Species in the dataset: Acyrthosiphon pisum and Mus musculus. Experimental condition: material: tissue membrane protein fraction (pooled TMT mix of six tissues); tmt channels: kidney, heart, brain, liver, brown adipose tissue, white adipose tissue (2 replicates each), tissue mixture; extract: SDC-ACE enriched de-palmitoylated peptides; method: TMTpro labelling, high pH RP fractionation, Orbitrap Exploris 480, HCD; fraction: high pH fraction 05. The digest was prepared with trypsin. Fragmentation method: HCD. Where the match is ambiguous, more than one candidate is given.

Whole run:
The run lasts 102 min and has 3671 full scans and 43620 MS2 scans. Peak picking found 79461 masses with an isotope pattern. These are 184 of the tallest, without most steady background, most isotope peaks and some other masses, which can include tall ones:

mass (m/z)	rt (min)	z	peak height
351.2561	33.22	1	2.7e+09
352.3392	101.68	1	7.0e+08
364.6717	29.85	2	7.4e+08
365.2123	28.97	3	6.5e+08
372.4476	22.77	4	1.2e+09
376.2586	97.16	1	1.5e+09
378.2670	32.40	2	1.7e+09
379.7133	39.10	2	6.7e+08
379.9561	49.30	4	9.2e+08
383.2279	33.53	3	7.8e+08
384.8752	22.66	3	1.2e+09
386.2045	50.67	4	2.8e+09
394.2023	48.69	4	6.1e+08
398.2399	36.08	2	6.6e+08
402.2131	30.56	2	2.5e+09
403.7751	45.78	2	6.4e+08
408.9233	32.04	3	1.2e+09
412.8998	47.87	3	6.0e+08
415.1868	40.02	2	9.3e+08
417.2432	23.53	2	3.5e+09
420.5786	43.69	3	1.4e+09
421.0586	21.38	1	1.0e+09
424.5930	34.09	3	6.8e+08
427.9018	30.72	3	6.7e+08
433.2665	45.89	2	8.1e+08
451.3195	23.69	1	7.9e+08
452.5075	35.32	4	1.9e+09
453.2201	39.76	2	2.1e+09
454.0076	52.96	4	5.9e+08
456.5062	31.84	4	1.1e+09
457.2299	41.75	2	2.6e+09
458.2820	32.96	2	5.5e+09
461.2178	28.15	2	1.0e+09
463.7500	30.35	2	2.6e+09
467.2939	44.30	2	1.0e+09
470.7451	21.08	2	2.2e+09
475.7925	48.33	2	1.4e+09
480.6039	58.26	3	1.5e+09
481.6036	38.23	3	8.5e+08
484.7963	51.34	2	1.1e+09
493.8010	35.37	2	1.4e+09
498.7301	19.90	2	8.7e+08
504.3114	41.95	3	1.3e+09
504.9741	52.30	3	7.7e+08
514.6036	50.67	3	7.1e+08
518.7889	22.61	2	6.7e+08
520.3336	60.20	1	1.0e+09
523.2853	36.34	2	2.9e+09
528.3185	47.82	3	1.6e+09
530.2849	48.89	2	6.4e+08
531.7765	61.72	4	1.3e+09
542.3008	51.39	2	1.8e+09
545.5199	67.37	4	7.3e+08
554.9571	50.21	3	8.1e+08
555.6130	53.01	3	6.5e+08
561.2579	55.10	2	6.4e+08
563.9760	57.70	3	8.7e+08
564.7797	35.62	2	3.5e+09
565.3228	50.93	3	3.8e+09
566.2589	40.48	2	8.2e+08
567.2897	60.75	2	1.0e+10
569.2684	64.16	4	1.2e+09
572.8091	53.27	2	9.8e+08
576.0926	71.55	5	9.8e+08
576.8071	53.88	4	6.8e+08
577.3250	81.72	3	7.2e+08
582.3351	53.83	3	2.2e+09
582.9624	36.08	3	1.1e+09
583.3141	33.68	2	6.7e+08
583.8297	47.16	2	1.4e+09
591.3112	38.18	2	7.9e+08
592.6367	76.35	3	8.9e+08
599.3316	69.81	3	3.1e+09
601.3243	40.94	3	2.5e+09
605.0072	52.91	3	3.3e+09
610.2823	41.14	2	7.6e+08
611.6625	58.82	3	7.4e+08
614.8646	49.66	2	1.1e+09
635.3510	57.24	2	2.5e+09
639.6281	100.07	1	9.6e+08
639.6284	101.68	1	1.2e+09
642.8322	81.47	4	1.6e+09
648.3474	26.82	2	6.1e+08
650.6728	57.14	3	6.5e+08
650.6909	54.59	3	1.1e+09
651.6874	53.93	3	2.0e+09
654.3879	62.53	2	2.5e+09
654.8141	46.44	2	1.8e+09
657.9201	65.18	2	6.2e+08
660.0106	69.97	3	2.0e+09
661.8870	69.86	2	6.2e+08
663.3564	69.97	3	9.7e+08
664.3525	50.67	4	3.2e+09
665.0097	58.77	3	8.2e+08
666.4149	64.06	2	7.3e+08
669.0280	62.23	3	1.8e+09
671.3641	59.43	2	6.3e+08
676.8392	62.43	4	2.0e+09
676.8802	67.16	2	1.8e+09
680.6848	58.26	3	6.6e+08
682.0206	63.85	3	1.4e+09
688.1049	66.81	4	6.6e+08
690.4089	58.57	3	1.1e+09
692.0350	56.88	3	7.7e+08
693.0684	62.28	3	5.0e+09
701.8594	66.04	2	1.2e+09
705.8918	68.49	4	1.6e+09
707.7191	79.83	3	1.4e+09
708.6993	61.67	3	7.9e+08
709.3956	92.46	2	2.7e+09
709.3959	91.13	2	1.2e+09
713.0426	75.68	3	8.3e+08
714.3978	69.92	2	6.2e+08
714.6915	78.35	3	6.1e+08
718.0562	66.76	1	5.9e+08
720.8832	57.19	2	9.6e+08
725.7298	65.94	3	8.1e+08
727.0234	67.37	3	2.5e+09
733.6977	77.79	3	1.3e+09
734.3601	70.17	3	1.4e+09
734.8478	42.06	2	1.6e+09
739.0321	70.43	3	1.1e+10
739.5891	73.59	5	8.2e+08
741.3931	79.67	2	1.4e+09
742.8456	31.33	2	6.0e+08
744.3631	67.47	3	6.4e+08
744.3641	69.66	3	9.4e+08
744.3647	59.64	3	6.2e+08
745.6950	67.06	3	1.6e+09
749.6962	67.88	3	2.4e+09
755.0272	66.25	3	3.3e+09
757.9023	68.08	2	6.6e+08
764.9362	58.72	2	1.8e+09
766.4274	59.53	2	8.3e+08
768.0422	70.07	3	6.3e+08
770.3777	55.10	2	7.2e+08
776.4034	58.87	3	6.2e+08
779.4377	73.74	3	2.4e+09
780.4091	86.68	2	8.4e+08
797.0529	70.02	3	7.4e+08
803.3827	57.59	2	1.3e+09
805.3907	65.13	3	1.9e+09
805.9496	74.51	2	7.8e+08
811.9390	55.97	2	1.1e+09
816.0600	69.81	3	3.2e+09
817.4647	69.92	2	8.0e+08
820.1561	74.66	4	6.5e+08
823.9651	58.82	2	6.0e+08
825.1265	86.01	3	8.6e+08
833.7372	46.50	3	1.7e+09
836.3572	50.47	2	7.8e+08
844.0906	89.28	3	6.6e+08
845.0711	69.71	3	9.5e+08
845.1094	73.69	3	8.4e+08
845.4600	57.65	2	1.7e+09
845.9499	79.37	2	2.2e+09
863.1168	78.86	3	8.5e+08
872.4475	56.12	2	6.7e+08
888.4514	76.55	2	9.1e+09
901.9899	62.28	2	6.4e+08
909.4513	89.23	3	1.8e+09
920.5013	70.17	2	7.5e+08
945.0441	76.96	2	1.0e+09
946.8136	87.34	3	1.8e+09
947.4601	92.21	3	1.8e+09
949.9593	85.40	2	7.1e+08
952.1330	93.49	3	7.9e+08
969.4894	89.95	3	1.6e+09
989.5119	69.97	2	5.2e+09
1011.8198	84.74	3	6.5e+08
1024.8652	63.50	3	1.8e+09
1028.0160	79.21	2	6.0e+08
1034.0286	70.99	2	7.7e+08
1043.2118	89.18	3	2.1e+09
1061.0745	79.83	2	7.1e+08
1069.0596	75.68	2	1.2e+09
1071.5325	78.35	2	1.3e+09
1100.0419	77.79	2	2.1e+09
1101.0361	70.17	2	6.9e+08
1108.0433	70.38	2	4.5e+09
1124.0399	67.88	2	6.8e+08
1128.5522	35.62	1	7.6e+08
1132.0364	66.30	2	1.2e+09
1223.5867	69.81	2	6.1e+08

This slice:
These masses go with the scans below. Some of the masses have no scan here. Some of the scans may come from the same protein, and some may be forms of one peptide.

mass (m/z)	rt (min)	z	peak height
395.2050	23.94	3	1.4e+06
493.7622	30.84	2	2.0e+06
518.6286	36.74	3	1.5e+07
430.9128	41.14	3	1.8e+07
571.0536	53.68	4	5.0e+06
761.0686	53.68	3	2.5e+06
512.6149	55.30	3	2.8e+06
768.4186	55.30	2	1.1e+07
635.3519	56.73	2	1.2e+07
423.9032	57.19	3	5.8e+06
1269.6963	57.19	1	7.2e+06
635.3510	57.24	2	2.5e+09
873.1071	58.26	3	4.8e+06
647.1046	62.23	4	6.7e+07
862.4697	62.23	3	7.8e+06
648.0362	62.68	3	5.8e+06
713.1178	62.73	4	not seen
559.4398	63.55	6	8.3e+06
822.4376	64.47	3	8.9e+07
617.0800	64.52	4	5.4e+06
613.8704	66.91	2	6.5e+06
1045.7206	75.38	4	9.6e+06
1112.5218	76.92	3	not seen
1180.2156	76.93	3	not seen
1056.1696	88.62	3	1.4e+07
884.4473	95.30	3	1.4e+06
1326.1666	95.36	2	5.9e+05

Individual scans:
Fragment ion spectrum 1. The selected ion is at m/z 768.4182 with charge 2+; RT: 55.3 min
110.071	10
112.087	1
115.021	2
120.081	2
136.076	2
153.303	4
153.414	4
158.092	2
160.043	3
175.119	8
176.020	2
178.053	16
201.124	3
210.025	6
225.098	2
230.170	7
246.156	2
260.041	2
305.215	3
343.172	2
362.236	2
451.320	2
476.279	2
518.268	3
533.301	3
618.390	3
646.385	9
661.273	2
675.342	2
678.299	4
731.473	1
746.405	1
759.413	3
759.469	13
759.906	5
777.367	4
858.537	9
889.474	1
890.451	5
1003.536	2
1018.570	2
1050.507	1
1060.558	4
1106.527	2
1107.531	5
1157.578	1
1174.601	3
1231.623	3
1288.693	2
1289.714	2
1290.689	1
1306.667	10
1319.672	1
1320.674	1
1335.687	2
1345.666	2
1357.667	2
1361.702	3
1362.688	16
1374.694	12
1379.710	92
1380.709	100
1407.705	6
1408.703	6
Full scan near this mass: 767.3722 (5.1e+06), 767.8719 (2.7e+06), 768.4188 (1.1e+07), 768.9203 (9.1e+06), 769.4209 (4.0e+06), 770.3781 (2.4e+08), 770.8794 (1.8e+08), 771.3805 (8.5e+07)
Candidates, best first: {"[TMTpro]-GNGLLVC[Carbamidomethyl]GTNAR": 0.99}
Source protein: Semaphorin-7A (Sema7a, Q9QUR8)
Peak annotations: 112.087 [imm(R-NH3)]; 158.092 [y1-NH3]; 175.119 [y1]; 246.156 [y2]; 305.215 [tag ion]; 343.172 [y3-NH3]; 362.236 [b1]; 476.279 [b2]; 518.268 [y5]; 533.301 [b3]; 618.390 [a4]; 646.385 [b4]; 661.273 [y6-NH3]; 678.299 [y6]; 731.473 [a5]; 759.413 [parent-H2O++]; 759.469 [b5]; 759.906 [parent-NH3++]; 777.367 [y7]; 858.537 [b6]; 890.451 [y8]; 1003.536 [y9]; 1018.570 [b7]; 1060.558 [y10]; 1157.578 [y11-NH3]; 1174.601 [y11]; 1290.689 [b10]

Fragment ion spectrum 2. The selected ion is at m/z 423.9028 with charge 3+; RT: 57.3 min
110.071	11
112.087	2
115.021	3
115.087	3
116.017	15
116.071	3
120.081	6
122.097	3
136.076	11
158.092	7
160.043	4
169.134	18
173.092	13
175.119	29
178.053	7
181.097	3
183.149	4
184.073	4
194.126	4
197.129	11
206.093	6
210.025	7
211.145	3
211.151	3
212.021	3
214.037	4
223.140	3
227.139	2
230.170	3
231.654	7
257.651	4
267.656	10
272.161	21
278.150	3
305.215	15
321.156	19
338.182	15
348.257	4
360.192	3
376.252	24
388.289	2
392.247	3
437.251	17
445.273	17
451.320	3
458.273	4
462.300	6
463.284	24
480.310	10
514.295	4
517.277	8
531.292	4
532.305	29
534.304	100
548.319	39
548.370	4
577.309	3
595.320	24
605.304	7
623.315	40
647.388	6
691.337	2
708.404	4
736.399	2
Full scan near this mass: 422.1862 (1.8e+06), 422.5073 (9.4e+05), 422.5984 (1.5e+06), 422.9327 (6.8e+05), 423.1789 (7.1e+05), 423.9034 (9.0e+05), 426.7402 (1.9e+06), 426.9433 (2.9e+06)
Candidates, best first: {"[TMTpro]-ASC[Carbamidomethyl]LPVYR": 0.99}
Source protein: Sarcosine dehydrogenase, mitochondrial (Sardh, Q99LB7)
Peak annotations: 112.087 [imm(R-NH3)]; 136.076 [imm(Y)]; 158.092 [y1-NH3]; 169.134 [int(PV-CO)]; 175.119 [y1]; 183.149 [int(LP-CO)]; 197.129 [int(PV)]; 211.145 [int(LP)]; 267.656 [y4++]; 305.215 [tag ion]; 321.156 [y2-NH3]; 338.182 [y2]; 348.257 [a1]; 360.192 [int(PVY)]; 376.252 [b1]; 437.251 [y3]; 445.273 [b2-H2O]; 463.284 [b2]; 517.277 [y4-NH3]; 534.304 [y4]; 595.320 [a3]; 605.304 [b3-H2O]; 623.315 [b3]; 647.388 [y5]; 708.404 [a4]; 736.399 [b4]

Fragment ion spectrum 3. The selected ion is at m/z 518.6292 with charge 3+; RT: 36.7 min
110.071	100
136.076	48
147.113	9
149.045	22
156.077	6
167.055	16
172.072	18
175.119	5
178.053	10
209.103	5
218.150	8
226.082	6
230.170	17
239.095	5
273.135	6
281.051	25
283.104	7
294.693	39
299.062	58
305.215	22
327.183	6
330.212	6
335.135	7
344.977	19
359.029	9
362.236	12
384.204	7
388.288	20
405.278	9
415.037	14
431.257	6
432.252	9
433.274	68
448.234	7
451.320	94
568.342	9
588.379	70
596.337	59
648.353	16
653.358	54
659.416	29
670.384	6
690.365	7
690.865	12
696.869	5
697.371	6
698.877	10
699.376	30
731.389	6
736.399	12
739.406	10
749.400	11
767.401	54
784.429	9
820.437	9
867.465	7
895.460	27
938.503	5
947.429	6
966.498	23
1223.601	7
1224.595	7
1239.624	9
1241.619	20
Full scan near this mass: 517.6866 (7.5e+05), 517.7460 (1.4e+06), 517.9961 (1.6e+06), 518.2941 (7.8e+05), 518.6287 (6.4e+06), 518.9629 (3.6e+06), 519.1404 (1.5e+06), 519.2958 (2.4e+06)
Candidates, best first: {"[TMTpro]-GAYGNQAHK[TMTpro]": 0.99}
Source protein: Sarcosine dehydrogenase, mitochondrial (Sardh, Q99LB7)
Peak annotations: 110.071 [imm(H)]; 136.076 [imm(Y)]; 172.072 [int(GN)]; 209.103 [int(AH)]; 294.693 [y2++]; 305.215 [tag ion]; 330.212 [y3++]; 335.135 [int(YGN)]; 362.236 [b1]; 405.278 [a2]; 433.274 [b2]; 451.320 [y1]; 568.342 [a3]; 588.379 [y2]; 596.337 [b3]; 653.358 [b4]; 659.416 [y3]; 739.406 [a5]; 767.401 [b5]; 867.465 [a6]; 895.460 [b6]; 938.503 [a7]; 966.498 [b7]

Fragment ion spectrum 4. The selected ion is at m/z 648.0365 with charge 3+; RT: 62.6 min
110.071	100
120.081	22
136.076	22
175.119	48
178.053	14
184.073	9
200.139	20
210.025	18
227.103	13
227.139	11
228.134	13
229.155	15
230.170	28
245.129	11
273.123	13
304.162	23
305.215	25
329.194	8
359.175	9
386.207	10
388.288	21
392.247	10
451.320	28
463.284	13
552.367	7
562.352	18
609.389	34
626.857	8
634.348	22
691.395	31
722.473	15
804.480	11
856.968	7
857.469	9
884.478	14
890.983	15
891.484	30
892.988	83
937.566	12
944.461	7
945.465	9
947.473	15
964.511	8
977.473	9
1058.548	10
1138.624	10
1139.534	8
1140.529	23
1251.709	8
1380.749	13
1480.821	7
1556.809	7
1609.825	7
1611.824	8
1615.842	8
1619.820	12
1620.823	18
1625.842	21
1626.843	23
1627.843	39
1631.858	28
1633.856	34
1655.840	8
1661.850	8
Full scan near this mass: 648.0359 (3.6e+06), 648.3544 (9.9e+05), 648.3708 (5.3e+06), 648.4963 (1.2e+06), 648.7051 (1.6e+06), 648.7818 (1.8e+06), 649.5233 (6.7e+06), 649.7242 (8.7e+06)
Candidates, best first: {"[TMTpro]-SAVELC[Carbamidomethyl]LK[TMTpro]EER": 0.99}
Source protein: Protein transport protein Sec31B (Sec31b, Q3TZ89)
Peak annotations: 175.119 [y1]; 304.162 [y2]; 305.215 [tag ion]; 392.247 [b1]; 463.284 [b2]; 562.352 [b3]; 691.395 [b4]; 804.480 [b5]; 964.511 [b6]; 1138.624 [y6]; 1251.709 [y7]; 1380.749 [y8]

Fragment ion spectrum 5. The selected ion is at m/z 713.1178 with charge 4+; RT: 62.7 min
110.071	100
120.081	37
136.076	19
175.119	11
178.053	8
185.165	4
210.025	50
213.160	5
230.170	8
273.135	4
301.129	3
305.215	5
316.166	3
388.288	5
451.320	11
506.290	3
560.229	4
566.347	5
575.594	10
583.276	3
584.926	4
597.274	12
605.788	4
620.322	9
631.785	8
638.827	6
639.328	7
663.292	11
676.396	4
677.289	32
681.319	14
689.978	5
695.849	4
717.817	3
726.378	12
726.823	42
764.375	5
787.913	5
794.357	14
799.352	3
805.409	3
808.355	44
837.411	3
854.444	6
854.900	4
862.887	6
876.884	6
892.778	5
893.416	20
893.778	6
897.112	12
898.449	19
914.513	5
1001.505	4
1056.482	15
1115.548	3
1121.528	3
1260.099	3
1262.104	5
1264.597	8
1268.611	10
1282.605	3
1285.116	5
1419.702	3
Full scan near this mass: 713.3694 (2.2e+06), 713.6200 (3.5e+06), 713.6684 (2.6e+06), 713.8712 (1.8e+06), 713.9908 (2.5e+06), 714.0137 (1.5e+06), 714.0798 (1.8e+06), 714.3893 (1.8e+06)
Candidates, best first: {"[TMTpro]-NSLGVRDDDNMGEC[Carbamidomethyl]LK[TMTpro]VYR": 0.90}
Source protein: Immunity-related GTPase family M protein 1 (Irgm1, Q60766)
Peak annotations: 136.076 [imm(Y)]; 175.119 [y1]; 305.215 [tag ion]; 506.290 [b2]; 638.827 [b9++]; 639.328 [b9++ isotope]; 676.396 [b4]; 695.849 [b10++]

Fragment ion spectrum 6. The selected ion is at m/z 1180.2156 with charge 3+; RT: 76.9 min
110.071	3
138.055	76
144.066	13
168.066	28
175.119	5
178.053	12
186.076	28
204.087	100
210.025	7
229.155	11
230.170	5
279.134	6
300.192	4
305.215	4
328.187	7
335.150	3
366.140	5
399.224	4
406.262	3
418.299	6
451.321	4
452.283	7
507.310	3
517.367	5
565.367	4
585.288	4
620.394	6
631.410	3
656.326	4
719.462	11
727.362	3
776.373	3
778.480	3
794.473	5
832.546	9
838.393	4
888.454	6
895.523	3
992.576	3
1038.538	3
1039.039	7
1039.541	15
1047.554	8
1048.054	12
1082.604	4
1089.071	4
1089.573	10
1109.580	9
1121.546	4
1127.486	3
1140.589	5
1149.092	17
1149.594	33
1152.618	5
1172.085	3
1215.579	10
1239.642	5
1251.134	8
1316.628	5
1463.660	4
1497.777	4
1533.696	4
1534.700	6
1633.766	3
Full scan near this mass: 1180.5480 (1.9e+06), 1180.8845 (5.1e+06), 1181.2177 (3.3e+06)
Candidates, best first: {"[TMTpro]-FLNVTPNVEVNVEC[Carbamidomethyl]R with an N-glycan of about 1445 Da, composition not settled": 0.90}
Source protein: Sodium/potassium-transporting ATPase subunit beta-2 (Atp1b2, P14231)
Peak annotations: 138.055 [ox HexNAc fragment]; 144.066 [ox HexNAc fragment]; 168.066 [ox HexNAc-2H2O]; 175.119 [y1]; 186.076 [ox HexNAc-H2O]; 204.087 [ox HexNAc]; 305.215 [tag ion]; 328.187 [int(VEV)]; 335.150 [y2]; 366.140 [ox HexHexNAc]; 452.283 [b1]; 565.367 [b2]; 776.373 [y6]; 778.480 [b4]; 1047.554 [Y0++]; 1048.054 [Y0++ isotope]; 1149.092 [Y1++]; 1149.594 [Y1++ isotope]; 1215.579 [y10]; 1316.628 [y11]

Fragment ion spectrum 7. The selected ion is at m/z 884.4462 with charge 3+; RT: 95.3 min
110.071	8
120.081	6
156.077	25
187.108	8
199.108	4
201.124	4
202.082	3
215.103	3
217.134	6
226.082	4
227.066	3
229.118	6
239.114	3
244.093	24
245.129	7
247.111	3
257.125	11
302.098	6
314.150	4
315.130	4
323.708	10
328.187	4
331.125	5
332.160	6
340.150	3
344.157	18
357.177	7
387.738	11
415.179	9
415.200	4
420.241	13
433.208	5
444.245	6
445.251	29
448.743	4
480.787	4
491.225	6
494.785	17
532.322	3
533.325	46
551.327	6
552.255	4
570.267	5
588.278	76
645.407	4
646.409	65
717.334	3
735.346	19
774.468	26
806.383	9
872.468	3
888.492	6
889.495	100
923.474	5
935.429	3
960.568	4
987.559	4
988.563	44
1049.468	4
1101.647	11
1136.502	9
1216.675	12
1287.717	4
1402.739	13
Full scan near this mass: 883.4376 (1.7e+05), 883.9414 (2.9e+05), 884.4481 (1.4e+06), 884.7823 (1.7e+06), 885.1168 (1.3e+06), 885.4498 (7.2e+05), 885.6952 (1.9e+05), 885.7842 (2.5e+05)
Candidates, best first: {"[TMTpro]-DILQDVLDADLSNEAFPFSTH": 0.99}
Source protein: Sarcosine dehydrogenase, mitochondrial (Sardh, Q99LB7)
Peak annotations: 110.071 [imm(H)]; 120.081 [imm(F)]; 156.077 [y1]; 187.108 [int(DV-CO)]; 201.124 [int(LS)]; 202.082 [int(SN)]; 215.103 [int(DV)]; 217.134 [int(FP-CO)]; 229.118 [int(LD)]; 239.114 [y2-H2O]; 244.093 [int(QD)]; 245.129 [int(FP)]; 257.125 [y2]; 302.098 [int(DAD)]; 314.150 [int(PFS-H2O)]; 315.130 [int(NEA)]; 328.187 [int(DVL)]; 331.125 [int(SNE)]; 332.160 [int(PFS)]; 344.157 [y3]; 357.177 [int(LQD)]; 415.179 [int(LDAD)]; 420.241 [b1]; 433.208 [int(PFST)]; 491.225 [y4]; 533.325 [b2]; 570.267 [y5-H2O]; 588.278 [y5]; 646.409 [b3]; 717.334 [y6-H2O]; 735.346 [y6]; 774.468 [b4]; 806.383 [y7]; 872.468 [b5-NH3]; 889.495 [b5]; 935.429 [y8]; 960.568 [a6]; 988.563 [b6]; 1049.468 [y9]; 1101.647 [b7]; 1136.502 [y10]; 1216.675 [b8]; 1287.717 [b9]; 1402.739 [b10]

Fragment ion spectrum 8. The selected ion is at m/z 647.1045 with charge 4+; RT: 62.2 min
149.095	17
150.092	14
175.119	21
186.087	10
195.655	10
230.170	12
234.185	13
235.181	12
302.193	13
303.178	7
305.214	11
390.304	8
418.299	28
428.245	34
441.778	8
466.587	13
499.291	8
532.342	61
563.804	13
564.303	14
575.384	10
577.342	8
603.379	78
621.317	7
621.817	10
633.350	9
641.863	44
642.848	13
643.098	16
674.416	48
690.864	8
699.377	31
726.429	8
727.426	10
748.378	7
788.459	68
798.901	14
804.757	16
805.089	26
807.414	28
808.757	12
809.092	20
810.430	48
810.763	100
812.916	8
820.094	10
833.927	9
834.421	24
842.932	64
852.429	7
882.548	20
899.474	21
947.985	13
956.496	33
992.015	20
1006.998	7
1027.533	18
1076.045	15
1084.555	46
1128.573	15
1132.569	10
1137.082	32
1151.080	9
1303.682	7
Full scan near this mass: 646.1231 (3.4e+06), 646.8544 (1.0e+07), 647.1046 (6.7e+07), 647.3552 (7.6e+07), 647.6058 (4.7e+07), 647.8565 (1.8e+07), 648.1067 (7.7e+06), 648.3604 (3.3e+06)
Candidates, best first: {"[TMTpro]-INAANIATDDERDK[TMTpro]FAGR": 0.99}
Source protein: Sodium/potassium-transporting ATPase subunit beta-2 (Atp1b2, P14231)
Peak annotations: 175.119 [y1]; 186.087 [int(NA)]; 303.178 [y3]; 305.214 [tag ion]; 390.304 [a1]; 418.299 [b1]; 428.245 [y8+++]; 441.778 [y5++]; 466.587 [y9+++]; 499.291 [y6++]; 532.342 [b2]; 575.384 [a3]; 577.342 [y7++]; 603.379 [b3]; 633.350 [y8-NH3++]; 641.863 [y8++]; 642.848 [parent-NH3++++]; 643.098 [parent-NH3++++ isotope]; 674.416 [b4]; 690.864 [y9-NH3++]; 699.377 [y9++]; 748.378 [y10-NH3++]; 788.459 [b5]; 798.901 [y11-NH3++]; 807.414 [y11++]; 833.927 [y12-H2O++]; 834.421 [y12-NH3++]; 842.932 [y12++]; 852.429 [b13++]; 882.548 [y5]; 899.474 [y13++]; 947.985 [y14-NH3++]; 956.496 [y14++]; 992.015 [y15++]; 1027.533 [y16++]; 1076.045 [y17-NH3++]; 1084.555 [y17++]; 1303.682 [b10]

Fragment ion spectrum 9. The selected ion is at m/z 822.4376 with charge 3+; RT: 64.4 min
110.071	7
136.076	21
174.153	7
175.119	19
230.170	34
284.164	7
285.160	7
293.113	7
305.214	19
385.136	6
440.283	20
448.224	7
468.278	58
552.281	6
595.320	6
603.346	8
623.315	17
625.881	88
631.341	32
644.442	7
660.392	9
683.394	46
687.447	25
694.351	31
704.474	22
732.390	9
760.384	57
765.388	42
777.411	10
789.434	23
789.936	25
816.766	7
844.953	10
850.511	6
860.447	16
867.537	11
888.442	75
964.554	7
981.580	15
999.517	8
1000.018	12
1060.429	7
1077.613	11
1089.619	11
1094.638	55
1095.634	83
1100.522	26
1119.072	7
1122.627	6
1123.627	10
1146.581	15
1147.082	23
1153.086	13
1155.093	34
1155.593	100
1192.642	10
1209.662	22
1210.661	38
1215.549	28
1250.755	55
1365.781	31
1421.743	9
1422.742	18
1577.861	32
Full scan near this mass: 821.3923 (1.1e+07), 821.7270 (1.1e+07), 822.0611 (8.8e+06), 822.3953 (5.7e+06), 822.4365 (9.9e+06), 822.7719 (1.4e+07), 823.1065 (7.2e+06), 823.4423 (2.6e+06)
Candidates, best first: {"[TMTpro]-YYEQPDN[Deamidated]GVLNYPK[TMTpro]R": 0.99}
Source protein: Sodium/potassium-transporting ATPase subunit beta-2 (Atp1b2, P14231)
Peak annotations: 136.076 [imm(Y)]; 175.119 [y1]; 293.113 [int(YE)]; 305.214 [tag ion]; 385.136 [int(PDN[Deamidated]G)]; 440.283 [a1]; 468.278 [b1]; 603.346 [a2]; 625.881 [y8++]; 631.341 [b2]; 683.394 [y9++]; 687.447 [y3-NH3]; 704.474 [y3]; 732.390 [a3]; 760.384 [b3]; 789.434 [y11++]; 789.936 [y11++ isotope]; 816.766 [parent-NH3+++]; 844.953 [y12-NH3++]; 850.511 [y4-NH3]; 860.447 [a4]; 867.537 [y4]; 888.442 [b4]; 964.554 [y5-NH3]; 981.580 [y5]; 999.517 [y14++]; 1000.018 [y14++ isotope]; 1100.522 [b6]; 1215.549 [b7]; 1250.755 [y8]; 1365.781 [y9]; 1577.861 [y11]

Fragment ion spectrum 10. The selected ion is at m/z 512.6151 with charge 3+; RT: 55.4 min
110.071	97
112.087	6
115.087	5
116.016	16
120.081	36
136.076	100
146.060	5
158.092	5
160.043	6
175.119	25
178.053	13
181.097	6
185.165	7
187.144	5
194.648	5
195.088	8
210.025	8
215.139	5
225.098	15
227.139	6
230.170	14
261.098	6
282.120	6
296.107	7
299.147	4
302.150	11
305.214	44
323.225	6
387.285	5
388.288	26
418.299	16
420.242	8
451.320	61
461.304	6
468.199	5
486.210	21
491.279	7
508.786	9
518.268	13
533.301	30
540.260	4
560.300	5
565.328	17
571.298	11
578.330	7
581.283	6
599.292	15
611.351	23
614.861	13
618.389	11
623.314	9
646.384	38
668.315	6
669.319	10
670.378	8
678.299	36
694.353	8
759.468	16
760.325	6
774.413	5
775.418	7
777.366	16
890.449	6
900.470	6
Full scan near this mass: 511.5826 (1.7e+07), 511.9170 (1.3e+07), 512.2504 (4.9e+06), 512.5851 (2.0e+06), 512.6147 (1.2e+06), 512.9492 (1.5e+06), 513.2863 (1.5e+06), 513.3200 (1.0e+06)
The same neutral mass as scan 1, in a different charge state and at about the same time. The peaks in common include that scan's b3, b4, b5, y1, y5, y6, y7 and y8.
Candidates, best first: {"[TMTpro]-GNGLLVC[Carbamidomethyl]GTNAR": 0.99}
Source protein: Semaphorin-7A (Sema7a, Q9QUR8)
Peak annotations: 112.087 [imm(R-NH3)]; 158.092 [y1-NH3]; 175.119 [y1]; 305.214 [tag ion]; 518.268 [y5]; 533.301 [b3]; 618.389 [a4]; 646.384 [b4]; 678.299 [y6]; 759.468 [b5]; 777.366 [y7]; 890.449 [y8]

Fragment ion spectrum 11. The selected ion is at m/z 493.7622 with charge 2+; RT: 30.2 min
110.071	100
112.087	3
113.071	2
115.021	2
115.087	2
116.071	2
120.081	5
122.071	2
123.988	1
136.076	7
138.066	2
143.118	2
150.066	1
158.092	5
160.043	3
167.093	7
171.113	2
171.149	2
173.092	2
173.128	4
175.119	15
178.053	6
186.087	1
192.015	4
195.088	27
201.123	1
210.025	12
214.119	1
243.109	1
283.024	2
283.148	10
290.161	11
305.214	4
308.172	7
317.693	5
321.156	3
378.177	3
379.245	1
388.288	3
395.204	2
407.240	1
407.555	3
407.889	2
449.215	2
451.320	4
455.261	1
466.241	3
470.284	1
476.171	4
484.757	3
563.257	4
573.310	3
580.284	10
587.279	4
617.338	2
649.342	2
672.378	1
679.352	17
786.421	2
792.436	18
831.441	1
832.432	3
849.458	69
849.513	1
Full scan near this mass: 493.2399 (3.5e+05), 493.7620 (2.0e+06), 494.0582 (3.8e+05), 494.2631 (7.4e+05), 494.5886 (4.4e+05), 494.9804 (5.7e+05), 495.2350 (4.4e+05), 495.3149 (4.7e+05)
Candidates, best first: {"HGLVNAGYR": 0.99}
Source protein: Sarcosine dehydrogenase, mitochondrial (Sardh, Q99LB7)
Peak annotations: 110.071 [imm(H)]; 112.087 [imm(R-NH3)]; 136.076 [imm(Y)]; 143.118 [int(GL-CO)]; 158.092 [y1-NH3]; 167.093 [a2]; 171.113 [int(GL)]; 175.119 [y1]; 186.087 [int(NA)]; 195.088 [b2]; 214.119 [int(VN)]; 243.109 [int(NAG)]; 290.161 [b3-H2O]; 308.172 [b3]; 321.156 [y2-NH3]; 378.177 [y3-NH3]; 379.245 [a4]; 395.204 [y3]; 407.240 [b4]; 449.215 [y4-NH3]; 466.241 [y4]; 484.757 [parent-H2O++]; 563.257 [y5-NH3]; 580.284 [y5]; 649.342 [b7]; 679.352 [y6]; 792.436 [y7]; 832.432 [y8-NH3]; 849.458 [y8]

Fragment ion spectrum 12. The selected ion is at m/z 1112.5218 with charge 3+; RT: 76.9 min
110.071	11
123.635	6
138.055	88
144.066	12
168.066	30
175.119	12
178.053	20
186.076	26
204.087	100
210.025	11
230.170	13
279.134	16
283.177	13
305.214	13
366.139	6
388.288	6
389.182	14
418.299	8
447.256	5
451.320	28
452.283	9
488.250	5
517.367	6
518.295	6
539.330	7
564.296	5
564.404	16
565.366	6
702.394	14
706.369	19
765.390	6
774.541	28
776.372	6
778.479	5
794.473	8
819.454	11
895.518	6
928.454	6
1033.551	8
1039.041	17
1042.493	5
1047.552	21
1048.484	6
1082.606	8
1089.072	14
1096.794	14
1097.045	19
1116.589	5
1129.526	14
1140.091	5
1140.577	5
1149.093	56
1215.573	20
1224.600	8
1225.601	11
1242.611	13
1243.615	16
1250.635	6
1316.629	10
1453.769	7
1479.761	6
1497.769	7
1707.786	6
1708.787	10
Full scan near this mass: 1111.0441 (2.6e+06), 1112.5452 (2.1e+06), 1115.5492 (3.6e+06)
Candidates, best first: {"[TMTpro]-FLNVTPNVEVNVEC[Carbamidomethyl]R with an N-glycan of about 1241 Da, composition not settled": 0.90}
Source protein: Sodium/potassium-transporting ATPase subunit beta-2 (Atp1b2, P14231)
Peak annotations: 138.055 [ox HexNAc fragment]; 144.066 [ox HexNAc fragment]; 168.066 [ox HexNAc-2H2O]; 175.119 [y1]; 186.076 [ox HexNAc-H2O]; 204.087 [ox HexNAc]; 305.214 [tag ion]; 366.139 [ox HexHexNAc]; 452.283 [b1]; 565.366 [b2]; 776.372 [y6]; 778.479 [b4]; 1047.552 [Y0++]; 1149.093 [Y1++]; 1215.573 [y10]; 1250.635 [Y2++]; 1316.629 [y11]

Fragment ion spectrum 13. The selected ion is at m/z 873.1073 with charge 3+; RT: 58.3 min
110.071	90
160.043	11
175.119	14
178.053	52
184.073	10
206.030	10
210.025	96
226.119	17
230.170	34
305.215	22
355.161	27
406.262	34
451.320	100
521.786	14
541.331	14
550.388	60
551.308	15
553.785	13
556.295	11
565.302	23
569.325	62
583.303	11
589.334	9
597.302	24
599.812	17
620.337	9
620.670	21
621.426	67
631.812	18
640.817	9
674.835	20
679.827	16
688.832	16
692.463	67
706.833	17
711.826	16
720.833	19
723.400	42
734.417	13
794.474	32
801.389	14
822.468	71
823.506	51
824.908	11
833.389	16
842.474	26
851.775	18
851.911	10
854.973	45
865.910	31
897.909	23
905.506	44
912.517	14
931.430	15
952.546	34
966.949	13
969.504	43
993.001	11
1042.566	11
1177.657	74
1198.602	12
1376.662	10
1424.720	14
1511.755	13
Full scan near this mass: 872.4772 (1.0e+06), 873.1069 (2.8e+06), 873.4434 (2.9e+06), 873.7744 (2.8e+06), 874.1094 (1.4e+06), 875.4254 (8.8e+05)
Candidates, best first: {"[TMTpro]-TYPGVM[Oxidation]HSSC[Carbamidomethyl]PQEMAAVK[TMTpro]": 0.99}
Source protein: Acyl-protein thioesterase 2 (Lypla2, Q9WTL7)
Peak annotations: 110.071 [imm(H)]; 226.119 [int(PQ)]; 305.215 [tag ion]; 355.161 [int(PQE)]; 406.262 [b1]; 451.320 [y1]; 541.331 [a2]; 550.388 [y2]; 553.785 [b7++]; 569.325 [b2]; 589.334 [y8++]; 597.302 [b8++]; 621.426 [y3]; 631.812 [b9-H2O++]; 640.817 [b9++]; 692.463 [y4]; 711.826 [b10-H2O++]; 720.833 [b10++]; 723.400 [b4]; 794.474 [a5]; 822.468 [b5]; 823.506 [y5]; 824.908 [y12++]; 833.389 [b12++]; 851.775 [parent-CH4SO+++]; 897.909 [b13++]; 905.506 [b6-CH4SO]; 952.546 [y6]; 969.504 [b6]; 1042.566 [b7-CH4SO]; 1177.657 [y8]; 1376.662 [b10-CH4SO]; 1424.720 [y10]; 1511.755 [y11]

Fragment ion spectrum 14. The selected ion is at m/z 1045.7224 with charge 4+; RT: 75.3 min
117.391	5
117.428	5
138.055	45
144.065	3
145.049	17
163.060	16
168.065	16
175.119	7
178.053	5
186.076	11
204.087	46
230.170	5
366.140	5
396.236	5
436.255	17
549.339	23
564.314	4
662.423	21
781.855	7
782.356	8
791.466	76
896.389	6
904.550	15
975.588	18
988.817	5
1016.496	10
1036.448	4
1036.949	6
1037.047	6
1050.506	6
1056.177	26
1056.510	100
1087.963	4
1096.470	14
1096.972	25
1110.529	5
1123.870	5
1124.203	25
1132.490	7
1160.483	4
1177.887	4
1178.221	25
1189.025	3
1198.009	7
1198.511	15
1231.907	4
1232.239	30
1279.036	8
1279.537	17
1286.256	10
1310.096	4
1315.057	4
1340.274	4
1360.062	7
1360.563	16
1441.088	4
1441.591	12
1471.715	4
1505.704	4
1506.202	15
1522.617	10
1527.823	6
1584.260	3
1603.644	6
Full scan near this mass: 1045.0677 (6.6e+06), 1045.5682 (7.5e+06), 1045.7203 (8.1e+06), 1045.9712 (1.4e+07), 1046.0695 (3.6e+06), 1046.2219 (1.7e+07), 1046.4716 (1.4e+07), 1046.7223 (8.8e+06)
Candidates, best first: {"[TMTpro]-MILEIAPTSDNDFGRYN[Glycan:HexNAc2Hex5]C[Carbamidomethyl]TATNR": 0.90}
Source protein: Neural cell adhesion molecule 2 (Ncam2, O35136)
Peak annotations: 138.055 [ox HexNAc fragment]; 144.065 [ox HexNAc fragment]; 168.065 [ox HexNAc-2H2O]; 175.119 [y1]; 186.076 [ox HexNAc-H2O]; 204.087 [ox HexNAc]; 366.140 [ox HexHexNAc]; 436.255 [b1]; 549.339 [b2]; 662.423 [b3]; 791.466 [b4]; 904.550 [b5]; 975.588 [b6]; 1056.177 [Y1+++]; 1123.870 [Y2+++]; 1177.887 [Y3+++]; 1231.907 [Y4+++]

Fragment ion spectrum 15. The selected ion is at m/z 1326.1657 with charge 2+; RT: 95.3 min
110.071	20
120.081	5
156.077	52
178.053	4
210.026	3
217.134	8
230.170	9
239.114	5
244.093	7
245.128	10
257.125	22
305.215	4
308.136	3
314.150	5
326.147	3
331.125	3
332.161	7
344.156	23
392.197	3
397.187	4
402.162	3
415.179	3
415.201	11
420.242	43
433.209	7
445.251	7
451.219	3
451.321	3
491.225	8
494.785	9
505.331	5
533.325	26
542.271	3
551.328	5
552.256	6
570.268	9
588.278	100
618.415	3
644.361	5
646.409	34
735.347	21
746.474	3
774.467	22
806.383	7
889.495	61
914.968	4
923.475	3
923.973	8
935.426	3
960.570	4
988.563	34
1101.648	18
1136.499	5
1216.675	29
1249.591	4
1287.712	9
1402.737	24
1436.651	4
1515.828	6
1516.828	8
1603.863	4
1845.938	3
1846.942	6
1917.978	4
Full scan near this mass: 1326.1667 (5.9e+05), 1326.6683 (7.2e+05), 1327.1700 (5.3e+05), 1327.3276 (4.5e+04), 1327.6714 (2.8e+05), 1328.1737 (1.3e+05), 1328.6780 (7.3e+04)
Same neutral mass as scan 7, in a different charge state and at about the same time. Recurring here: that scan's y2, y3, y4, y5, y6, y7, y8 and y10.
Candidates, best first: {"[TMTpro]-DILQDVLDADLSNEAFPFSTH": 0.99}
Source protein: Sarcosine dehydrogenase, mitochondrial (Sardh, Q99LB7)
Peak annotations: 110.071 [imm(H)]; 120.081 [imm(F)]; 156.077 [y1]; 217.134 [int(FP-CO)]; 239.114 [y2-H2O]; 244.093 [int(QD)]; 245.128 [int(FP)]; 257.125 [y2]; 305.215 [tag ion]; 314.150 [int(PFS-H2O)]; 326.147 [y3-H2O]; 331.125 [int(SNE)]; 332.161 [int(PFS)]; 344.156 [y3]; 392.197 [int(FPF)]; 402.162 [int(SNEA)]; 420.242 [b1]; 433.209 [int(PFST)]; 491.225 [y4]; 505.331 [a2]; 533.325 [b2]; 570.268 [y5-H2O]; 588.278 [y5]; 618.415 [a3]; 646.409 [b3]; 735.347 [y6]; 746.474 [a4]; 774.467 [b4]; 806.383 [y7]; 889.495 [b5]; 935.426 [y8]; 960.570 [a6]; 988.563 [b6]; 1101.648 [b7]; 1136.499 [y10]; 1216.675 [b8]; 1249.591 [y11]; 1287.712 [b9]; 1402.737 [b10]; 1515.828 [b11]; 1516.828 [b11 isotope]; 1845.938 [b14]; 1846.942 [b14 isotope]

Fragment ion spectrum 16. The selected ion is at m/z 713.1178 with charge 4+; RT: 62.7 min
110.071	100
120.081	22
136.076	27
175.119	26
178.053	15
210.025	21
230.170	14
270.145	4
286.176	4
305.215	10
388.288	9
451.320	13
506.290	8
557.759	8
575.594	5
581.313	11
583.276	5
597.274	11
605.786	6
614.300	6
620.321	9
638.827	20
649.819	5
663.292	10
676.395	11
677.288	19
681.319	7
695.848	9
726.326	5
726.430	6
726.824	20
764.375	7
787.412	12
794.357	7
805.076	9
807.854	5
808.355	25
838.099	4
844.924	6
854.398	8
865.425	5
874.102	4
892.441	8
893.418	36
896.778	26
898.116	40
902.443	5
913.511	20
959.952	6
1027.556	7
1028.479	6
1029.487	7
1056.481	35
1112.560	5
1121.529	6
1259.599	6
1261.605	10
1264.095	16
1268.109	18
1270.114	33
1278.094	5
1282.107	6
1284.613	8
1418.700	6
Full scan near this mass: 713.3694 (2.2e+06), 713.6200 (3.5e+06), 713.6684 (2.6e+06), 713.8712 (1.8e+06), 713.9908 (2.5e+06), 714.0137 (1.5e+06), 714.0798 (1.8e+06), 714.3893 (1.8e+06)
Same precursor as scan 5 and at about the same time. Recurring here: scan 5's b2, b4, b9++, b10++ and y1.
Candidates, best first: {"[TMTpro]-NSLGVRDDDNMGEC[Carbamidomethyl]LK[TMTpro]VYR": 0.99}
Source protein: Immunity-related GTPase family M protein 1 (Irgm1, Q60766)
Peak annotations: 136.076 [imm(Y)]; 175.119 [y1]; 305.215 [tag ion]; 506.290 [b2]; 581.313 [b8++]; 638.827 [b9++]; 676.395 [b4]; 695.848 [b10++]; 787.412 [y10++]; 805.076 [b16+++]; 838.099 [b17+++]; 844.924 [y11++]; 854.398 [b13++]; 902.443 [y12++]; 959.952 [y13++]; 1029.487 [y14-NH3++]

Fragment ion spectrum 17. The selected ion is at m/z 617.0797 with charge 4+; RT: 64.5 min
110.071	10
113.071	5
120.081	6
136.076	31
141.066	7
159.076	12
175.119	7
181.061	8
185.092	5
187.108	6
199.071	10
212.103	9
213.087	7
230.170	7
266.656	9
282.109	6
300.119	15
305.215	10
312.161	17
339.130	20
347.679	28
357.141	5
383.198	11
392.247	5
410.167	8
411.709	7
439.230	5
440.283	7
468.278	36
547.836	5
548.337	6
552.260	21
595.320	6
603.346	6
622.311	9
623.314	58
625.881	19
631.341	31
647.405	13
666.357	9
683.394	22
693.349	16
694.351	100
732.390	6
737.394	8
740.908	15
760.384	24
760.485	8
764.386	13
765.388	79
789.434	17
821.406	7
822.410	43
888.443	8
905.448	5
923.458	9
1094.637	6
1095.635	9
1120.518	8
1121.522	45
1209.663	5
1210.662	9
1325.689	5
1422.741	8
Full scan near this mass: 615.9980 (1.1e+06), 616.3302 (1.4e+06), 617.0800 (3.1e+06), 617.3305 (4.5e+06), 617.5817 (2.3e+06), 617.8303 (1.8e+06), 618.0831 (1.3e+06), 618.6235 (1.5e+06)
Same neutral mass as scan 9, at another charge and at about the same time. The peaks in common include scan 9's b1, b2, b3, b4, y1, y8++, y9++ and y11++.
Candidates, best first: {"[TMTpro]-YYEQPDN[Deamidated]GVLNYPK[TMTpro]R": 0.98}
Source protein: Sodium/potassium-transporting ATPase subunit beta-2 (Atp1b2, P14231)
Peak annotations: 136.076 [imm(Y)]; 175.119 [y1]; 305.215 [tag ion]; 440.283 [a1]; 468.278 [b1]; 547.836 [y6++]; 548.337 [y6++ isotope]; 603.346 [a2]; 625.881 [y8++]; 631.341 [b2]; 683.394 [y9++]; 732.390 [a3]; 740.908 [y10++]; 760.384 [b3]; 789.434 [y11++]; 888.443 [b4]

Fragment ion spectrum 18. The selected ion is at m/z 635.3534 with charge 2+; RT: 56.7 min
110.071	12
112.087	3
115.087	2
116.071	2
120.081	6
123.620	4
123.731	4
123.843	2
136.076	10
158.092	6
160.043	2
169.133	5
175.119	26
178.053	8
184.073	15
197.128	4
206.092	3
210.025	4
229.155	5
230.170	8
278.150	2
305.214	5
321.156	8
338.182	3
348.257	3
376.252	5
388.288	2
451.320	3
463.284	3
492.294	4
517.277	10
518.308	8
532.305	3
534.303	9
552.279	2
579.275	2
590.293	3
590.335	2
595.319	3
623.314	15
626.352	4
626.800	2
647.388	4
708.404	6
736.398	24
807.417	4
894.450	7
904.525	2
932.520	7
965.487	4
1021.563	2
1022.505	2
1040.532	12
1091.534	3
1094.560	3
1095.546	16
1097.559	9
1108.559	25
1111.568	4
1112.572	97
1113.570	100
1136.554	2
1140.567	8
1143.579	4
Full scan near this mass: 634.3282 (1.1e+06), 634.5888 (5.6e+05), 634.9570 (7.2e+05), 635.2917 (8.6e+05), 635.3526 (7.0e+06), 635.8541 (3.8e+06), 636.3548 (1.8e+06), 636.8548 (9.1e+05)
The same neutral mass as scan 2, in a different charge state. The peaks in common include that scan's b1, b2, b3, b4, y1, y2, y4 and y5.
Candidates, best first: {"[TMTpro]-ASC[Carbamidomethyl]LPVYR": 0.99}
Source protein: Sarcosine dehydrogenase, mitochondrial (Sardh, Q99LB7)
Peak annotations: 112.087 [imm(R-NH3)]; 136.076 [imm(Y)]; 158.092 [y1-NH3]; 175.119 [y1]; 305.214 [tag ion]; 321.156 [y2-NH3]; 338.182 [y2]; 348.257 [a1]; 376.252 [b1]; 463.284 [b2]; 517.277 [y4-NH3]; 534.303 [y4]; 595.319 [a3]; 623.314 [b3]; 647.388 [y5]; 708.404 [a4]; 736.398 [b4]; 807.417 [y6]; 894.450 [y7]; 904.525 [a6]; 932.520 [b6]

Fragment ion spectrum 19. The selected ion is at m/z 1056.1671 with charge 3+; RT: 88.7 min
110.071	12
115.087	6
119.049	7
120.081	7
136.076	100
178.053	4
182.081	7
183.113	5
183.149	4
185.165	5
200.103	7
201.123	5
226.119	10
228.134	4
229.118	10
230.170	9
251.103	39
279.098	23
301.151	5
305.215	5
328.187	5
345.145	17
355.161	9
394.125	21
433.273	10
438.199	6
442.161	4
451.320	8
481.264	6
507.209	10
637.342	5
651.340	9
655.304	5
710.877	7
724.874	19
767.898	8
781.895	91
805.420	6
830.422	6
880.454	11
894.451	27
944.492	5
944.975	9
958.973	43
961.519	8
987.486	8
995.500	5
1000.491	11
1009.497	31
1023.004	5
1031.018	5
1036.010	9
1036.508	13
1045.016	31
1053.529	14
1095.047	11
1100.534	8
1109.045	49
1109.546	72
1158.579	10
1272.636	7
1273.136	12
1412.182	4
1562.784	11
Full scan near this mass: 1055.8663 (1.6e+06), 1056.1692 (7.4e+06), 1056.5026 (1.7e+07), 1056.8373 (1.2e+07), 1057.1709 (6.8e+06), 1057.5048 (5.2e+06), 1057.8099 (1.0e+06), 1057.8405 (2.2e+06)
Candidates, best first: {"[TMTpro]-QGWERPGWFNPQETAQVLDYDYY": 0.99}
Source protein: Sarcosine dehydrogenase, mitochondrial (Sardh, Q99LB7)
Peak annotations: 120.081 [imm(F)]; 136.076 [imm(Y)]; 182.081 [y1]; 200.103 [int(AQ)]; 201.123 [int(LD-CO)]; 226.119 [int(PQ)]; 228.134 [int(QV)]; 229.118 [int(LD)]; 251.103 [int(DY-CO)]; 279.098 [int(DY)]; 301.151 [int(TAQ)]; 305.215 [tag ion]; 328.187 [int(VLD)]; 345.145 [y2]; 355.161 [int(PQE)]; 394.125 [int(DYD)]; 433.273 [b1]; 442.161 [y3-H2O]; 481.264 [b5++]; 507.209 [int(LDYD)]; 651.340 [b8++]; 655.304 [int(PQETAQ)]; 724.874 [b9++]; 781.895 [b10++]; 805.420 [b4]; 830.422 [b11++]; 894.451 [b12++]; 944.492 [b5-NH3]; 958.973 [b13++]; 961.519 [b5]; 1000.491 [b14-H2O++]; 1009.497 [b14++]; 1036.010 [b15-H2O++]; 1036.508 [b15-NH3++]; 1045.016 [b15++]; 1100.534 [b16-NH3++]; 1109.045 [b16++]; 1109.546 [b16++ isotope]; 1158.579 [b17++]; 1272.636 [b19++]; 1273.136 [b19++ isotope]; 1562.784 [b10]

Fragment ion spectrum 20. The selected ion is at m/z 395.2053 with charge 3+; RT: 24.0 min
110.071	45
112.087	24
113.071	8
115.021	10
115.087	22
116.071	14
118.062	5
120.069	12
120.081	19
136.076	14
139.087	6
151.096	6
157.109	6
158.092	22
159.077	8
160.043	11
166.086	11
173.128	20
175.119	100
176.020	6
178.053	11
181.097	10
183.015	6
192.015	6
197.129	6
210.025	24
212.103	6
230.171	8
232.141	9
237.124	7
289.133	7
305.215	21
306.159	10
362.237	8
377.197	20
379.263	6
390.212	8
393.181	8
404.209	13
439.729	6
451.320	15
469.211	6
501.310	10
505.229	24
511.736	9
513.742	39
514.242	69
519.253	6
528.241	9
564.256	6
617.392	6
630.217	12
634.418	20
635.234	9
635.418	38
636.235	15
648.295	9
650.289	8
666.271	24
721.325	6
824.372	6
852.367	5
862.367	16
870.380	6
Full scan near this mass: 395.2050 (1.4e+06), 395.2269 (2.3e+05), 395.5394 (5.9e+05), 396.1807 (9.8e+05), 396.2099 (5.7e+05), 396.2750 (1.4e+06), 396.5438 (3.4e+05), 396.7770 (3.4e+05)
Candidates, best first: {"[TMTpro]-GRC[Carbamidomethyl]EAMR": 0.98}
Source protein: Glutathione S-transferase P 2 (Gstp2, P46425) (or a close relative)
Peak annotations: 112.087 [imm(R-NH3)]; 157.109 [y1-H2O]; 158.092 [y1-NH3]; 175.119 [y1]; 289.133 [y2-NH3]; 305.215 [tag ion]; 306.159 [y2]; 362.237 [b1]; 377.197 [y3]; 404.209 [b4++]; 439.729 [b5++]; 501.310 [b2-NH3]; 666.271 [y5]

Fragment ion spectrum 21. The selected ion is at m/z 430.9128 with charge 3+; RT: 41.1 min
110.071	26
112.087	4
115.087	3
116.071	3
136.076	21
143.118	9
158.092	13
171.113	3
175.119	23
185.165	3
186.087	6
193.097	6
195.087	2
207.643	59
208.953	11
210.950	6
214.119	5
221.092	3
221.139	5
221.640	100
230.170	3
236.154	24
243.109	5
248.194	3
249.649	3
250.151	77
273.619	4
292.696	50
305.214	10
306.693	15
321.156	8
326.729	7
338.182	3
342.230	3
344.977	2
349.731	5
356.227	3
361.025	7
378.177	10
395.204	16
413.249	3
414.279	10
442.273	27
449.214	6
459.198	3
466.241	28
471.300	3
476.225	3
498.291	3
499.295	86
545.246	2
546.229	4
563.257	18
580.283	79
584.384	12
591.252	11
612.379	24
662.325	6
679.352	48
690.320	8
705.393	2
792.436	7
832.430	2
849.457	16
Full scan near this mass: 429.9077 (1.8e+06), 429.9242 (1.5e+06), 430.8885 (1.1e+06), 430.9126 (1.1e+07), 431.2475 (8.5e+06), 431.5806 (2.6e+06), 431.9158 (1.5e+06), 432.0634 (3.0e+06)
Relative to scan 11, the neutral mass is about 304.21 Da heavier. Shared peaks include that scan's y1, y3, y4, y5, y6, y7 and y8. Moved by the same mass: scan 11's b2 to 499.295, b3 to 612.379.
Candidates, best first: {"[TMTpro]-HGLVNAGYR": 0.99}
Source protein: Sarcosine dehydrogenase, mitochondrial (Sardh, Q99LB7)
Peak annotations: 110.071 [imm(H)]; 112.087 [imm(R-NH3)]; 136.076 [imm(Y)]; 143.118 [int(GL-CO)]; 158.092 [y1-NH3]; 171.113 [int(GL)]; 175.119 [y1]; 186.087 [int(NA)]; 193.097 [int(GY-CO)]; 214.119 [int(VN)]; 221.092 [int(GY)]; 221.640 [b1++]; 243.109 [int(NAG)]; 250.151 [b2++]; 305.214 [tag ion]; 306.693 [b3++]; 321.156 [y2-NH3]; 338.182 [y2]; 356.227 [b4++]; 378.177 [y3-NH3]; 395.204 [y3]; 413.249 [b5++]; 414.279 [a1]; 442.273 [b1]; 449.214 [y4-NH3]; 466.241 [y4]; 471.300 [a2]; 499.295 [b2]; 563.257 [y5-NH3]; 580.283 [y5]; 584.384 [a3]; 612.379 [b3]; 662.325 [y6-NH3]; 679.352 [y6]; 792.436 [y7]; 832.430 [y8-NH3]; 849.457 [y8]

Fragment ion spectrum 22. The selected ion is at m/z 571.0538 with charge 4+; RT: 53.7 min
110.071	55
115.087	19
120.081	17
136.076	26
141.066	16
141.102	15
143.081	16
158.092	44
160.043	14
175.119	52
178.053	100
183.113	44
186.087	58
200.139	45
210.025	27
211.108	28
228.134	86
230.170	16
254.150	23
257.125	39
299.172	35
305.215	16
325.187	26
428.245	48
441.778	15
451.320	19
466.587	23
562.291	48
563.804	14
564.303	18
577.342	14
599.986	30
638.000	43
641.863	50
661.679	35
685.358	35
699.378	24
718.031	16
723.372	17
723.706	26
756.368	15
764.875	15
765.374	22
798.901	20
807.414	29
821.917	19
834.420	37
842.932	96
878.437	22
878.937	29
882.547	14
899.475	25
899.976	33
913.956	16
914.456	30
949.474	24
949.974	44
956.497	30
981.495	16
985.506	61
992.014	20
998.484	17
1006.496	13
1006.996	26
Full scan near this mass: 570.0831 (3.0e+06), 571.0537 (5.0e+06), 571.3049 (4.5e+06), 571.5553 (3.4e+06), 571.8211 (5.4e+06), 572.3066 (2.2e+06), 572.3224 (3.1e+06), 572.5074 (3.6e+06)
Compared with scan 8, this peptide measures about 304.20 Da lighter. Shared peaks include that scan's y8+++, y9++, y9+++, y11++, y12++, y13++, y14++ and y15++. Shifted by that mass: scan 8's b2 to 228.134, b3 to 299.172.
Candidates, best first: {"INAANIATDDERDK[TMTpro]FAGR": 0.99}
Source protein: Sodium/potassium-transporting ATPase subunit beta-2 (Atp1b2, P14231)
Peak annotations: 115.087 [int(AA-CO)]; 120.081 [imm(F)]; 143.081 [int(AA)]; 158.092 [y1-NH3]; 175.119 [y1]; 186.087 [int(NA)]; 200.139 [a2]; 211.108 [b2-NH3]; 228.134 [b2]; 257.125 [int(NAA)]; 299.172 [b3]; 305.215 [tag ion]; 428.245 [y8+++]; 441.778 [y5++]; 466.587 [y9+++]; 562.291 [y12+++]; 577.342 [y7++]; 599.986 [y13+++]; 638.000 [y14+++]; 641.863 [y8++]; 661.679 [y15+++]; 685.358 [y16+++]; 699.378 [y9++]; 723.372 [y17+++]; 723.706 [y17+++ isotope]; 798.901 [y11-NH3++]; 807.414 [y11++]; 834.420 [y12-NH3++]; 842.932 [y12++]; 882.547 [y5]; 899.475 [y13++]; 899.976 [y13++ isotope]; 956.497 [y14++]; 981.495 [b15-NH3++]; 992.014 [y15++]

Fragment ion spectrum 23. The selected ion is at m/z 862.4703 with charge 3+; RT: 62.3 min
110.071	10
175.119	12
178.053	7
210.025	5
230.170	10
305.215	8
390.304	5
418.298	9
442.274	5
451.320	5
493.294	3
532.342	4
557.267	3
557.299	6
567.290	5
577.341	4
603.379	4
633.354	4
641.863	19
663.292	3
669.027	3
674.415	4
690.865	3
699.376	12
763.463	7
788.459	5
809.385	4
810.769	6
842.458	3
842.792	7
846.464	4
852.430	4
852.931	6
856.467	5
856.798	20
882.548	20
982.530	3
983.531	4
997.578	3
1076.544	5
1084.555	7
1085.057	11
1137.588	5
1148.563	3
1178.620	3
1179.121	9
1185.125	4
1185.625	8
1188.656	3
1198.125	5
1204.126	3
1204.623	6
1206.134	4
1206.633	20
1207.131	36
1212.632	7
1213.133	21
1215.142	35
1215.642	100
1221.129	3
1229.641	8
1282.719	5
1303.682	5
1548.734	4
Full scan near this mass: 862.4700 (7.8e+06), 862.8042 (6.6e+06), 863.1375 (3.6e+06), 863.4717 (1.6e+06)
Same neutral mass as scan 8, at another charge and at about the same time. Shared peaks include that scan's b10, b13++, y1, y5, y7++, y8++, y9++ and y17++.
Candidates, best first: {"[TMTpro]-INAANIATDDERDK[TMTpro]FAGR": 0.99}
Source protein: Sodium/potassium-transporting ATPase subunit beta-2 (Atp1b2, P14231)
Peak annotations: 175.119 [y1]; 305.215 [tag ion]; 390.304 [a1]; 418.298 [b1]; 532.342 [b2]; 577.341 [y7++]; 603.379 [b3]; 633.354 [y8-NH3++]; 641.863 [y8++]; 674.415 [b4]; 690.865 [y9-NH3++]; 699.376 [y9++]; 788.459 [b5]; 852.430 [b13++]; 852.931 [b13++ isotope]; 856.467 [parent-H2O+++]; 856.798 [parent-NH3+++]; 882.548 [y5]; 997.578 [y6]; 1084.555 [y17++]; 1085.057 [y17++ isotope]; 1188.656 [b9]; 1206.134 [b17++]; 1282.719 [y8]; 1303.682 [b10]

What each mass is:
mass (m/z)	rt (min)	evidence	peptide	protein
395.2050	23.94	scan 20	[TMTpro]-GRC[Carbamidomethyl]EAMR	Gstp2 (or a close relative)
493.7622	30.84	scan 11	HGLVNAGYR	Sardh
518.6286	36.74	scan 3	[TMTpro]-GAYGNQAHK[TMTpro]	Sardh
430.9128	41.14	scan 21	[TMTpro]-HGLVNAGYR	Sardh
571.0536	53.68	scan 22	INAANIATDDERDK[TMTpro]FAGR	Atp1b2
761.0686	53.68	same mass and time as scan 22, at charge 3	INAANIATDDERDK[TMTpro]FAGR	Atp1b2
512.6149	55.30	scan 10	[TMTpro]-GNGLLVC[Carbamidomethyl]GTNAR	Sema7a
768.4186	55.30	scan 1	[TMTpro]-GNGLLVC[Carbamidomethyl]GTNAR	Sema7a
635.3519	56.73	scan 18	[TMTpro]-ASC[Carbamidomethyl]LPVYR	Sardh
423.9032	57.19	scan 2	[TMTpro]-ASC[Carbamidomethyl]LPVYR	Sardh
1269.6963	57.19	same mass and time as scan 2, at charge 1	[TMTpro]-ASC[Carbamidomethyl]LPVYR	Sardh
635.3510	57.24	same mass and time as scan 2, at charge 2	[TMTpro]-ASC[Carbamidomethyl]LPVYR	Sardh
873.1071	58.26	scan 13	[TMTpro]-TYPGVM[Oxidation]HSSC[Carbamidomethyl]PQEMAAVK[TMTpro]	Lypla2
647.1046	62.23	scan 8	[TMTpro]-INAANIATDDERDK[TMTpro]FAGR	Atp1b2
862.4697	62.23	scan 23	[TMTpro]-INAANIATDDERDK[TMTpro]FAGR	Atp1b2
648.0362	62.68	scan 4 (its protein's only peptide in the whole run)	[TMTpro]-SAVELC[Carbamidomethyl]LK[TMTpro]EER	Sec31b (rests on one peptide)
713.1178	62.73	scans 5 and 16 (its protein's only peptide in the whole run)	[TMTpro]-NSLGVRDDDNMGEC[Carbamidomethyl]LK[TMTpro]VYR	Irgm1 (rests on one peptide)
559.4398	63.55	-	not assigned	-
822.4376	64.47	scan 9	[TMTpro]-YYEQPDN[Deamidated]GVLNYPK[TMTpro]R	Atp1b2
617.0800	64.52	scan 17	[TMTpro]-YYEQPDN[Deamidated]GVLNYPK[TMTpro]R	Atp1b2
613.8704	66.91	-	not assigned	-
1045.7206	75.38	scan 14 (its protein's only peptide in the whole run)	[TMTpro]-MILEIAPTSDNDFGRYN[Glycan:HexNAc2Hex5]C[Carbamidomethyl]TATNR	Ncam2 (rests on one peptide)
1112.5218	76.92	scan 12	[TMTpro]-FLNVTPNVEVNVEC[Carbamidomethyl]R plus an N-glycan near 1241 Da; its composition is open	Atp1b2
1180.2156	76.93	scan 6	[TMTpro]-FLNVTPNVEVNVEC[Carbamidomethyl]R with an N-glycan of about 1445 Da, composition not settled	Atp1b2
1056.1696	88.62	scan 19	[TMTpro]-QGWERPGWFNPQETAQVLDYDYY	Sardh
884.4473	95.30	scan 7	[TMTpro]-DILQDVLDADLSNEAFPFSTH	Sardh
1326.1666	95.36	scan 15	[TMTpro]-DILQDVLDADLSNEAFPFSTH	Sardh

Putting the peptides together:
- Scans 2, 3, 7, 11, 15, 18, 19 and 21: 5 peptides of Sarcosine dehydrogenase, mitochondrial (Sardh, Q99LB7). These scans cover residues 504-535, 693-713, 743-750 and 759-767 of its 919 residues.
- Scans 6, 8, 9, 12, 17, 22 and 23: 3 peptides of Sodium/potassium-transporting ATPase subunit beta-2 (Atp1b2, P14231). These scans cover residues 134-148 and 248-280 of its 290 residues.